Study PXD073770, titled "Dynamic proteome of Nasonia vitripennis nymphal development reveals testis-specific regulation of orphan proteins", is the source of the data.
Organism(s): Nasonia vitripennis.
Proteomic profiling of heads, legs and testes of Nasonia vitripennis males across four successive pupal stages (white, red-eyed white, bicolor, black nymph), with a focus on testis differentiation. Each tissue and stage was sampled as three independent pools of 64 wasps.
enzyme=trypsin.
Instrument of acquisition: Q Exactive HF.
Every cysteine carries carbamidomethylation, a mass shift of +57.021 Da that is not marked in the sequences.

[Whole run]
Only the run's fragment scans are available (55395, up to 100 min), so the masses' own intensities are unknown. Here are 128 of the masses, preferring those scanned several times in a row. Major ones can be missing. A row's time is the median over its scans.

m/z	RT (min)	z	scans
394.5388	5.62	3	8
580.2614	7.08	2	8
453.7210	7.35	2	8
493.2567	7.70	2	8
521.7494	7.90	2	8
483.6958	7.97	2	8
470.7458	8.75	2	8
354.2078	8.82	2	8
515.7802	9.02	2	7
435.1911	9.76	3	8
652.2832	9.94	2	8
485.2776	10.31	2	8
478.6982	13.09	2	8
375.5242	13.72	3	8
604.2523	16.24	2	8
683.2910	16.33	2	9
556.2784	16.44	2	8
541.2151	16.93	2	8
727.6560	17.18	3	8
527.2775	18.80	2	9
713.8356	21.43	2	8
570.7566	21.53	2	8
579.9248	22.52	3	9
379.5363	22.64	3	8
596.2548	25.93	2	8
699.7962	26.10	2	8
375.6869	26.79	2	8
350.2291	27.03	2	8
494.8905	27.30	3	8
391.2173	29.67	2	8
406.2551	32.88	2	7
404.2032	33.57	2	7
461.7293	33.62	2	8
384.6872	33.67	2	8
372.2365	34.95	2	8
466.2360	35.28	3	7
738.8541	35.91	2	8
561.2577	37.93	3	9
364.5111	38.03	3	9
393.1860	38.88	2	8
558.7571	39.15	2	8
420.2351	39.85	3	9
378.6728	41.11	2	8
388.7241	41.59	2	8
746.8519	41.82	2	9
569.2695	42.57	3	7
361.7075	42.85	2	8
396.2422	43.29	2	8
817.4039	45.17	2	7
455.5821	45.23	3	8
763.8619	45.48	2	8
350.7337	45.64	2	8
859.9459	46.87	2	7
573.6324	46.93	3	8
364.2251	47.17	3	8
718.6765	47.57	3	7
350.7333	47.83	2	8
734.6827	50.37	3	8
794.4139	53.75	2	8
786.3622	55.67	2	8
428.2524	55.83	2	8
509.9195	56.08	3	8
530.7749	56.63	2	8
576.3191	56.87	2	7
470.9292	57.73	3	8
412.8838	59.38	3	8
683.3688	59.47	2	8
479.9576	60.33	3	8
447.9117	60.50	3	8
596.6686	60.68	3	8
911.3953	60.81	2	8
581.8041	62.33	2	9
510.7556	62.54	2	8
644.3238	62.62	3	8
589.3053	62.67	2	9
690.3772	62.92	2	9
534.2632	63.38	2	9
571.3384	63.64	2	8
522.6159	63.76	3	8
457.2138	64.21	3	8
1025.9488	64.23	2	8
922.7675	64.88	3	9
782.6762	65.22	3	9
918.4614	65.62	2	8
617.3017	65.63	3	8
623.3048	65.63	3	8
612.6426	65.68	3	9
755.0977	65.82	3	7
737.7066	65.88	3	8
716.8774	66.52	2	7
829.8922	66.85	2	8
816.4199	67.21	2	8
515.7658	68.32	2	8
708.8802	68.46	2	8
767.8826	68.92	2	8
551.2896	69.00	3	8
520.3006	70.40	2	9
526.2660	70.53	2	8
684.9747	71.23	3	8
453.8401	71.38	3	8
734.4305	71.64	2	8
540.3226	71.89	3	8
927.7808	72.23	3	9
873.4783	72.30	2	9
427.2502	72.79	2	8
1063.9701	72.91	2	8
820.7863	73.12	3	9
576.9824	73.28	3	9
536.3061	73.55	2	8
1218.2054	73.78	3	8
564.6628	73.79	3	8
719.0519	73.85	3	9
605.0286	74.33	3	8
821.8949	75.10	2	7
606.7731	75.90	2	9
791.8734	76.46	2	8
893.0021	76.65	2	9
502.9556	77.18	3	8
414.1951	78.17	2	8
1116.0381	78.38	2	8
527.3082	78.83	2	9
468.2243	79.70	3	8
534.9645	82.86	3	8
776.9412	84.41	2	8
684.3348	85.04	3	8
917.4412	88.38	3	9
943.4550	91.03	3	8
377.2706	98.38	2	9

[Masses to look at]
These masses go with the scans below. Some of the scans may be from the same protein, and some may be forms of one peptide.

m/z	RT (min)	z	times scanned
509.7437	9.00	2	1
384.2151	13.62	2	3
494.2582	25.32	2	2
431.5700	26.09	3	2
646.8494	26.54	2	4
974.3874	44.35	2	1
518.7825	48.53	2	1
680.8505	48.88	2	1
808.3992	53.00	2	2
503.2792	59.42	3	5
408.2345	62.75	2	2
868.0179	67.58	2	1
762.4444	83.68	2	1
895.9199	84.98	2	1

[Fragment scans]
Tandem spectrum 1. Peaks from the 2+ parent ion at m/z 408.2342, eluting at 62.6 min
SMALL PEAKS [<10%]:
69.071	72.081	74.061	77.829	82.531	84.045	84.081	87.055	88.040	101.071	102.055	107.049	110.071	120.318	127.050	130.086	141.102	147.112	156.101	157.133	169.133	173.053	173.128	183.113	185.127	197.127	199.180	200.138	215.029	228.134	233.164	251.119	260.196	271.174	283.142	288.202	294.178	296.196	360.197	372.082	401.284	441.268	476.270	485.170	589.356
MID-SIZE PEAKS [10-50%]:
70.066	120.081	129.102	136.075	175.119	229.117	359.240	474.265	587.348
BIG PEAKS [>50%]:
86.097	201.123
Proposed peptide: DLIDAIR - 95%
From: FGFR1 oncogene partner (FOP) N-terminal dimerisation domain-containing protein (100119814, A0A7M7GDM1)
Matched peaks:
201.123  a2
86.097  Imm-L/I
474.265  y4
587.348  y5
229.117  b2
359.240  y3
175.119  y1
288.202  y2
88.040  a1
294.178  y5++
157.133  internal AI-CO
271.174  y2-NH3
185.127  internal AI

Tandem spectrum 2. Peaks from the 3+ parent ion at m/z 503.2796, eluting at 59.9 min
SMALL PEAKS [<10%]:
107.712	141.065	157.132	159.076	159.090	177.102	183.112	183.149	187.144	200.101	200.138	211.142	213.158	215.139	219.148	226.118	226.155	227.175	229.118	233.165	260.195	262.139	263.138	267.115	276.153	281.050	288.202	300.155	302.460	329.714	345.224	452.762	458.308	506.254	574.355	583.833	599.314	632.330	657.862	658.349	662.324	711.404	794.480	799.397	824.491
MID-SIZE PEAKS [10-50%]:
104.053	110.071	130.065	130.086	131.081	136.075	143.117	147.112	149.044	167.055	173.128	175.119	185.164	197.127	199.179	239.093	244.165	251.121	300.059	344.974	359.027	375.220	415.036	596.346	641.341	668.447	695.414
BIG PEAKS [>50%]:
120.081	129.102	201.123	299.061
Proposed peptide: none found

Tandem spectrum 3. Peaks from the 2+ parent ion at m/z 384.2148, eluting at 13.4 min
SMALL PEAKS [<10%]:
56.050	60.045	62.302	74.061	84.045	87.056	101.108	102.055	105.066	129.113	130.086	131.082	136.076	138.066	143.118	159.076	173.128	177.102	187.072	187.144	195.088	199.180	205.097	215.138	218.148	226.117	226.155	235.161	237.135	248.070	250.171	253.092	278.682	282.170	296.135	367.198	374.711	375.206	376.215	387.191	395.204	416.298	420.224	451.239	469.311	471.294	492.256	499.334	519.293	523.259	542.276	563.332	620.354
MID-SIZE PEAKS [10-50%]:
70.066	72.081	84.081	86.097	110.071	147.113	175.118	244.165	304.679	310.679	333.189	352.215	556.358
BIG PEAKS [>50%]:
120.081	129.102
Proposed peptide: no confident match

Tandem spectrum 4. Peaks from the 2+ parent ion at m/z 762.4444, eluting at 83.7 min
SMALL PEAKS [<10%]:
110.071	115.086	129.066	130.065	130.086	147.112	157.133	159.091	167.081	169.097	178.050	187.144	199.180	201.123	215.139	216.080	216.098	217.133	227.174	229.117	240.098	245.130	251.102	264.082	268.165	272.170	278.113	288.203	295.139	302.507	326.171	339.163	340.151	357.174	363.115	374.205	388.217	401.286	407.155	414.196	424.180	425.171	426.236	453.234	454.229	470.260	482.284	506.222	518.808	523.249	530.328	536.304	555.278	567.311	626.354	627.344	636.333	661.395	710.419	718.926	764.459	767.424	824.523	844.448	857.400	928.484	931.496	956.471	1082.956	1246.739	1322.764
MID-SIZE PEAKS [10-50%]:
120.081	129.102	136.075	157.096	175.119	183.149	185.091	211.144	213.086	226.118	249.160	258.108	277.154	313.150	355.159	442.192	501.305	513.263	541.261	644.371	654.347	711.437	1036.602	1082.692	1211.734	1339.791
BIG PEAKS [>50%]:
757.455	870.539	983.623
Proposed peptide: SPQEVLILNELIR - 99%
From: FGFR1 oncogene partner (FOP) N-terminal dimerisation domain-containing protein (100119814, A0A7M7GDM1)
Matched peaks:
983.623  y8
870.539  y7
757.455  y6
442.192  b4
1082.692  y9
1211.734  y10
541.261  b5
644.371  y5
175.119  y1
355.159  internal PQE
226.118  internal PQ
157.096  a2
1339.791  y11
654.347  b6
185.091  b2
513.263  a5
313.150  b3
258.108  internal QE
454.229  internal PQEV
295.139  b3-H2O
357.174  internal QEV
523.249  b5-H2O
288.203  y2
718.926  y12++
414.196  a4
401.286  y3
1322.764  y11-NH3
424.180  b4-H2O
199.180  internal LI-CO
661.395  y11-H2O++
530.328  y4
767.424  b7
567.311  internal PQEVL
636.333  b6-H2O
626.354  a6
201.123  internal EV-CO
240.098  internal QE-H2O
167.081  b2-H2O
227.174  internal LI
710.419  y12-NH3++
229.117  internal EV
470.260  internal QEVL
627.344  y5-NH3
339.163  internal QEV-H2O

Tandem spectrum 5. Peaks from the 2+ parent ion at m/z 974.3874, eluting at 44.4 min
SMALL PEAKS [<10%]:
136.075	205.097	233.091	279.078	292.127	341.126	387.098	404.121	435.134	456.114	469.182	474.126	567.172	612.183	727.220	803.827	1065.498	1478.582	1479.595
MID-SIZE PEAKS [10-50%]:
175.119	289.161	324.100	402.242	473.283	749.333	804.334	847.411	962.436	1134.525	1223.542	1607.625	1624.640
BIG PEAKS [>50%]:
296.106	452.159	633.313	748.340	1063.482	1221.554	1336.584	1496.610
Proposed peptide: CYQCDSATDVDCALNR - 99%
From: Protein sleepless (A0A7M7GN34)
Matched peaks:
296.106  a2
1063.482  y9
1496.610  y13
1221.554  y11
452.159  b3
633.313  y5
748.340  y6
1336.584  y12
324.100  b2
1134.525  y10
962.436  y8
847.411  y7
289.161  y2
1607.625  y14-NH3
804.334  y14-NH3++
175.119  y1
402.242  y3
473.283  y4
404.121  internal QCD
1479.595  y13-NH3
803.827  y14-H2O++
435.134  b3-NH3
612.183  b4
727.220  b5
136.075  Imm-Y
1478.582  y13-H2O
292.127  internal YQ

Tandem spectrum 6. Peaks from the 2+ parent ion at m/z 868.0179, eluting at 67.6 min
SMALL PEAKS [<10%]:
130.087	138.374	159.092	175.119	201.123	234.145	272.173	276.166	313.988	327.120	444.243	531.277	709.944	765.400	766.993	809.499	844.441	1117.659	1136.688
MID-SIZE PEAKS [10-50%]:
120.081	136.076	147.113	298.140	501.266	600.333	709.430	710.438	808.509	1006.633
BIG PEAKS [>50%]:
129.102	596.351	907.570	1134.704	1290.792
Proposed peptide: unidentified

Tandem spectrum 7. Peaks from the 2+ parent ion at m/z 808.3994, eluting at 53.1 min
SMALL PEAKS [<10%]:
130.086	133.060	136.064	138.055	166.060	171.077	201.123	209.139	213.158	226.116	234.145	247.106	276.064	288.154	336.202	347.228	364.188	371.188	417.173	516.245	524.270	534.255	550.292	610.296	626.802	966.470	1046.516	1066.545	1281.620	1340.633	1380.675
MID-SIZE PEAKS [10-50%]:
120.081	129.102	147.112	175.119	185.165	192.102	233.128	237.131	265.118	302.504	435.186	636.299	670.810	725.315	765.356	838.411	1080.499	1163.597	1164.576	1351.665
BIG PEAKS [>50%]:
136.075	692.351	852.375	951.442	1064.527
Proposed peptide: YTSTVLVSECELSK - 99%
From: FGFR1 oncogene partner (FOP) N-terminal dimerisation domain-containing protein (100119814, A0A7M7GDM1)
Matched peaks:
1064.527  y9
852.375  y7
951.442  y8
136.075  Imm-Y
265.118  b2
129.102  y1-H2O
1351.665  y12
147.112  y1
435.186  b4-H2O
636.299  y5
185.165  internal VL-CO
1163.597  y10
234.145  y2
130.086  y1-NH3
534.255  b5-H2O
201.123  internal TV
347.228  y3
288.154  internal STV
1046.516  y9-H2O
213.158  internal VL
247.106  b2-H2O

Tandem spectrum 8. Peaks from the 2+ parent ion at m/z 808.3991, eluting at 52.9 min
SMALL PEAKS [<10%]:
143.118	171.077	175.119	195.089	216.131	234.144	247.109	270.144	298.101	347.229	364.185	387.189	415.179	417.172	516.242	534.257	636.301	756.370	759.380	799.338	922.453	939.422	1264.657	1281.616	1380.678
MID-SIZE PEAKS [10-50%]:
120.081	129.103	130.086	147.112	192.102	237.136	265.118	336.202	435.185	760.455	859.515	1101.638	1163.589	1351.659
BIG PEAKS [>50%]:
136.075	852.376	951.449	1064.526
Same precursor as scan 7 and at about the same time. Recurring here: scan 7's y2, y3, y5, y7, y8, y9, y10 and y12.
Proposed peptide: YTSTVLVSECELSK - 99%
From: FGFR1 oncogene partner (FOP) N-terminal dimerisation domain-containing protein (100119814, A0A7M7GDM1)
Matched peaks:
1064.526  y9
852.376  y7
951.449  y8
136.075  Imm-Y
129.103  y1-H2O
147.112  y1
265.118  b2
1163.589  y10
435.185  b4-H2O
130.086  y1-NH3
1351.659  y12
234.144  y2
636.301  y5
1264.657  y11
534.257  b5-H2O
247.109  b2-H2O
347.229  y3
216.131  y2-H2O

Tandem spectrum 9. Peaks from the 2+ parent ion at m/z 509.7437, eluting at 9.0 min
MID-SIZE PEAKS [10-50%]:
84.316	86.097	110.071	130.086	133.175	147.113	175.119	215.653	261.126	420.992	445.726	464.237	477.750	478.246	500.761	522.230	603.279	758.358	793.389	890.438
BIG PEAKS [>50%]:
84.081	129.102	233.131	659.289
Proposed peptide: M[Oxidation]LVHGCGTK - 99%
From: Protein sleepless (A0A7M7GN34)
Matched peaks:
84.081  Imm-K-NH3
129.102  y1-H2O
233.131  a2
659.289  y6
110.071  Imm-H
130.086  y1-NH3
147.113  y1
261.126  b2
758.358  y7
522.230  y5
86.097  Imm-L/I

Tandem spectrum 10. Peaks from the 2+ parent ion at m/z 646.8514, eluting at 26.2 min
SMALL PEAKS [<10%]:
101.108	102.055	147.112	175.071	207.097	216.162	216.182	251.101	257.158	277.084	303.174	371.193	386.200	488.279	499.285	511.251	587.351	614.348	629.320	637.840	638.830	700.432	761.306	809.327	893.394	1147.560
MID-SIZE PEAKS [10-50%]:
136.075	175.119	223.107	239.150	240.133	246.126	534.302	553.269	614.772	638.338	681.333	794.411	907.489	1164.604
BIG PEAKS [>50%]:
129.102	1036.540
Proposed peptide: KQELLQSYQR - 99%
From: Ribosomal protein L19 (100122206, A0A7M7QWL6)
Matched peaks:
1036.540  y8
1164.604  y9
681.333  y5
907.489  y7
136.075  Imm-Y
175.119  y1
794.411  y6
638.338  precursor-NH3++
553.269  y4
240.133  b2-NH3
223.107  internal SY-CO
239.150  b2-H2O
251.101  internal SY
102.055  Imm-E
303.174  y2
371.193  internal QEL
257.158  b2
1147.560  y9-NH3
101.108  a1
637.840  precursor-H2O++
499.285  b4
386.200  b3

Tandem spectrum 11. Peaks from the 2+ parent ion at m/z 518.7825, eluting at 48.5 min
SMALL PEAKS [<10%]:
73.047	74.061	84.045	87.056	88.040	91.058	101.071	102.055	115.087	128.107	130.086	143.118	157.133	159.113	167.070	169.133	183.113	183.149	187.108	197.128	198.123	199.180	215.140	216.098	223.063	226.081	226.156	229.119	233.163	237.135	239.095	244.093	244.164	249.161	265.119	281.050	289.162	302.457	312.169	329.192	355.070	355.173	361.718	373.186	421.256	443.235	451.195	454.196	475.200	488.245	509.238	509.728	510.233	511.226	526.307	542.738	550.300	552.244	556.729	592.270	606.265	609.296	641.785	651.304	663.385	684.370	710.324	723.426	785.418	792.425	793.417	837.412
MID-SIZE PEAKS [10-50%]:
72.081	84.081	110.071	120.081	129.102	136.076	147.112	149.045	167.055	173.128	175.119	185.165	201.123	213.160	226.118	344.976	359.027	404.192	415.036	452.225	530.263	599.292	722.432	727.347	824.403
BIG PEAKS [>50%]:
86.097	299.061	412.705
Proposed peptide: LVPQFYGGR - 99%
From: CHK kinase-like domain-containing protein (A0A7M7IU12)
Matched peaks:
86.097  Imm-L/I
412.705  y7++
599.292  y5
136.076  Imm-Y
72.081  Imm-V
185.165  a2
120.081  Imm-F
824.403  y7
175.119  y1
727.347  y6
404.192  y7-NH3++
213.160  b2
452.225  y4
289.162  y3
373.186  internal PQF
84.045  Imm-Q-NH3
710.324  y6-NH3
101.071  Imm-Q
Likely co-fragmented peptide: DIVHSGLDYTM[Oxidation]ER, charge 3, m/z 517.91; its peaks: b2 229.119, y3 451.195, y4 552.244, b6 609.296, b8 837.412

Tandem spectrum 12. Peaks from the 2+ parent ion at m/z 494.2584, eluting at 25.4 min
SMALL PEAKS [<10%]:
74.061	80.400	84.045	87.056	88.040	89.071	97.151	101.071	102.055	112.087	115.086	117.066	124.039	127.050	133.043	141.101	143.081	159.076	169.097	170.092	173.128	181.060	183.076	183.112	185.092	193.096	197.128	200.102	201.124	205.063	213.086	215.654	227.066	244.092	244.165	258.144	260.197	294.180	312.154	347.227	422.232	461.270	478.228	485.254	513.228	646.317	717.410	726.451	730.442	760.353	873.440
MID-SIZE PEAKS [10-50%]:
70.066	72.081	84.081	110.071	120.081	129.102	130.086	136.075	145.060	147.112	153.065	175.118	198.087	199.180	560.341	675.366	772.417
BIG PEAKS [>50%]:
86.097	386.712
Proposed peptide: GSAPDVNSIK - 99%
From: CHK kinase-like domain-containing protein (A0A7M7IU12)
Matched peaks:
386.712  y7++
86.097  Imm-L/I
129.102  y1-H2O
198.087  b3-H2O
772.417  y7
70.066  Imm-P
147.112  y1
84.081  Imm-K-NH3
675.366  y6
72.081  Imm-V
145.060  b2
560.341  y5
130.086  y1-NH3
201.124  internal SI
485.254  precursor-H2O++
461.270  y4
173.128  internal SI-CO
422.232  y8++
213.086  internal PD
127.050  b2-H2O
260.197  y2
513.228  internal PDVNS
169.097  internal AP
312.154  internal PDV
159.076  internal SA
117.066  a2
183.112  internal SI-H2O
87.056  Imm-N
88.040  Imm-D
141.101  internal AP-CO
185.092  internal PD-CO
347.227  y3

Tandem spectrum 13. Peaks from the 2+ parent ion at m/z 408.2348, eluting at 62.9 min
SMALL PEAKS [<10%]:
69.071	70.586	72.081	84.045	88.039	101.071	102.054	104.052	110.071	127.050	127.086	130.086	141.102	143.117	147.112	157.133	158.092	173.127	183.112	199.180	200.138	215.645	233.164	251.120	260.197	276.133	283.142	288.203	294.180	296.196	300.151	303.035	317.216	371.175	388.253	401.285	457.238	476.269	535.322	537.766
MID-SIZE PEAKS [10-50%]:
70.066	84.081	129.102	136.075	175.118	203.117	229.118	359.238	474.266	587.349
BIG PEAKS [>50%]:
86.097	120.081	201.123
The same precursor as scan 1 and at about the same time. The peaks in common include that scan's b2, y1, y2, y3, y4, y5 and y5++.
Proposed peptide: DLIDAIR - 98%
From: FGFR1 oncogene partner (FOP) N-terminal dimerisation domain-containing protein (100119814, A0A7M7GDM1)
Matched peaks:
201.123  a2
86.097  Imm-L/I
474.266  y4
587.349  y5
229.118  b2
359.238  y3
175.118  y1
88.039  a1
288.203  y2
294.180  y5++
457.238  y4-NH3
158.092  y1-NH3

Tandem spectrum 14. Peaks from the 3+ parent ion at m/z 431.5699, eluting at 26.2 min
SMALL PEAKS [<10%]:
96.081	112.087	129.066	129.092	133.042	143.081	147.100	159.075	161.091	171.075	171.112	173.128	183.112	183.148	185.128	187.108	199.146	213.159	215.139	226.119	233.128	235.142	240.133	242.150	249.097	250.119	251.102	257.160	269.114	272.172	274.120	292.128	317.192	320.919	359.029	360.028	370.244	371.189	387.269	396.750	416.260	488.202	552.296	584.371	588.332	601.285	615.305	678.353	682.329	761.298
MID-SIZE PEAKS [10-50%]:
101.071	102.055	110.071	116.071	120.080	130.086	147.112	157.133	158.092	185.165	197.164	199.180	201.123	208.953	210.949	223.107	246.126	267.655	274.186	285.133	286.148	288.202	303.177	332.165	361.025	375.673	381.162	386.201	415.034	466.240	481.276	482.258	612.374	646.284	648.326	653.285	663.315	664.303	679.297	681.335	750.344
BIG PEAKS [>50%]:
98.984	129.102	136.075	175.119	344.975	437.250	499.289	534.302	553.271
Same neutral mass as scan 10, in a different charge state and at about the same time. Shared peaks include that scan's b2, b3, b4, y1, y2, y4 and y5.
Proposed peptide: KQELLQSYQR - 99%
From: Ribosomal protein L19 (100122206, A0A7M7QWL6)
Matched peaks:
553.271  y4
175.119  y1
136.075  Imm-Y
499.289  b4
101.071  Imm-Q
664.303  y5-NH3
120.080  b2-H2O++
681.335  y5
303.177  y2
466.240  y3
612.374  b5
663.315  y5-H2O
102.055  Imm-E
286.148  y2-NH3
386.201  b3
482.258  b4-NH3
158.092  y1-NH3
481.276  b4-H2O
332.165  y5-H2O++
371.189  internal QEL
240.133  b2-NH3
112.087  Imm-R-NH3
257.160  b2

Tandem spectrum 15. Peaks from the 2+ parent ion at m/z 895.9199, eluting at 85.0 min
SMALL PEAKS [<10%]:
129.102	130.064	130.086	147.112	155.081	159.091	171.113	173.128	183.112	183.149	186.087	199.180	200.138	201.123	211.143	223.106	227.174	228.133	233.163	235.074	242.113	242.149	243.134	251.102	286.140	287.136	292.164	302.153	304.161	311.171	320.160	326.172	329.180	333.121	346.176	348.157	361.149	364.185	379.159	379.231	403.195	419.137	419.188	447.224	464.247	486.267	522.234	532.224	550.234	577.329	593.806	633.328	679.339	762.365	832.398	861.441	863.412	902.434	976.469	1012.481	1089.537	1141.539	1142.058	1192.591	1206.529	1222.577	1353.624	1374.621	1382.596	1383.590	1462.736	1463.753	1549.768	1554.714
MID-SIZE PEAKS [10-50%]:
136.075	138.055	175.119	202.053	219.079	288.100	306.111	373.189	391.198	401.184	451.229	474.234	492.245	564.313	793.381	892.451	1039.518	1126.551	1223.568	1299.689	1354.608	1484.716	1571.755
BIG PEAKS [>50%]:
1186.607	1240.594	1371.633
Proposed peptide: none found
Some peaks fit a peptide that may have been co-isolated: AM[Oxidation]SIMNSFVNDIFER, charge 2, m/z 895.42; its peaks: y1 175.119, b2 219.079, y2 304.161, b3 306.111, y3 451.229, b5 550.234, y4 564.313, y5 679.339, y6 793.381, y7 892.451, y8 1039.518, y9 1126.551, y10 1240.594, y11 1371.633, y12 1484.716, y13 1571.755

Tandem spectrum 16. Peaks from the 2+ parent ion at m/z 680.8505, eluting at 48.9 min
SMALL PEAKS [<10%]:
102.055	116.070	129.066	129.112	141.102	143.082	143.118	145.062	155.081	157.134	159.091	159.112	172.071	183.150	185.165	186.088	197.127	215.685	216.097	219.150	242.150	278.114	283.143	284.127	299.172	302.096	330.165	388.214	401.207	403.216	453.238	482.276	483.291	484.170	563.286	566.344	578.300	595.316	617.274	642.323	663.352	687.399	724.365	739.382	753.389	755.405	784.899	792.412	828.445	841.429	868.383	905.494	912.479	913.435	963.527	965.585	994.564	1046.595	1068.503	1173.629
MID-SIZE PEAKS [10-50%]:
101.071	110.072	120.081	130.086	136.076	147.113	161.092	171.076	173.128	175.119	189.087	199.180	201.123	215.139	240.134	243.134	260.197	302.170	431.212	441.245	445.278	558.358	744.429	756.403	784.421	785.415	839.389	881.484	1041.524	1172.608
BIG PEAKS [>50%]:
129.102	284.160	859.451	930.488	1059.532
Proposed peptide: TSLEADGELGQIK - 99%
From: FGFR1 oncogene partner (FOP) N-terminal dimerisation domain-containing protein (100119814, A0A7M7GDM1)
Matched peaks:
930.488  y9
1059.532  y10
859.451  y8
129.102  y1-H2O
284.160  b3-H2O
189.087  b2
744.429  y7
243.134  internal LE
558.358  y5
173.128  internal SL-CO
215.139  internal LE-CO
445.278  y4
201.123  internal SL
147.113  y1
161.092  a2
101.071  Imm-Q
1041.524  y10-H2O
1172.608  y11
431.212  b4
171.076  b2-H2O
130.086  y1-NH3
302.170  b3
260.197  y2
102.055  Imm-E
299.172  internal LGQ
403.216  a4
841.429  y8-H2O
330.165  internal SLE
242.150  internal QI
912.479  y9-H2O
687.399  y6
578.300  y11-NH3++
186.088  internal GQ
617.274  b6
302.096  internal DGE
Likely co-fragmented peptide: NGSKPSAIQSDIDEGLYSR, charge 3, m/z 679.67; its peaks: b2 172.071, y1 175.119, y5 595.316, b7 642.323, y6 724.365, b8 755.405, y7 839.389

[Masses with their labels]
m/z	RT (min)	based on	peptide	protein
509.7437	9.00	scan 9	M[Oxidation]LVHGCGTK	Protein sleepless (A0A7M7GN34)
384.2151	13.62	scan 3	unknown	-
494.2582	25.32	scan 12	GSAPDVNSIK	CHK kinase-like domain-containing protein (A0A7M7IU12)
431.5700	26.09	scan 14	KQELLQSYQR	Ribosomal protein L19 (A0A7M7QWL6)
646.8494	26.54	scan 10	KQELLQSYQR	Ribosomal protein L19 (A0A7M7QWL6)
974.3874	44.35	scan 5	CYQCDSATDVDCALNR	Protein sleepless (A0A7M7GN34)
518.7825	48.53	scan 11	LVPQFYGGR	CHK kinase-like domain-containing protein (A0A7M7IU12)
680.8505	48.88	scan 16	TSLEADGELGQIK	FGFR1 oncogene partner (FOP) N-terminal dimerisation domain-containing protein (A0A7M7GDM1)
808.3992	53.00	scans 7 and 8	YTSTVLVSECELSK	FGFR1 oncogene partner (FOP) N-terminal dimerisation domain-containing protein (A0A7M7GDM1)
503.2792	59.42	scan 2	unknown	-
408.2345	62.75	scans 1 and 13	DLIDAIR	FGFR1 oncogene partner (FOP) N-terminal dimerisation domain-containing protein (A0A7M7GDM1)
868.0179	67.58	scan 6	unknown	-
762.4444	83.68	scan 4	SPQEVLILNELIR	FGFR1 oncogene partner (FOP) N-terminal dimerisation domain-containing protein (A0A7M7GDM1)
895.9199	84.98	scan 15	unknown	-

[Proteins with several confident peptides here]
- Scans 1, 4, 7, 8, 13 and 16: 4 peptides of FGFR1 oncogene partner (FOP) N-terminal dimerisation domain-containing protein (100119814, A0A7M7GDM1). These scans cover residues 6-25, 50-62 and 72-85 of its 124 residues.
- Scans 5 and 9: 2 peptides of Protein sleepless (A0A7M7GN34). These scans cover residues 28-43 and 92-100 of its 129 residues.
- Scans 11 and 12: 2 peptides of CHK kinase-like domain-containing protein (A0A7M7IU12). These scans cover residues 116-124 and 370-379 of its 412 residues.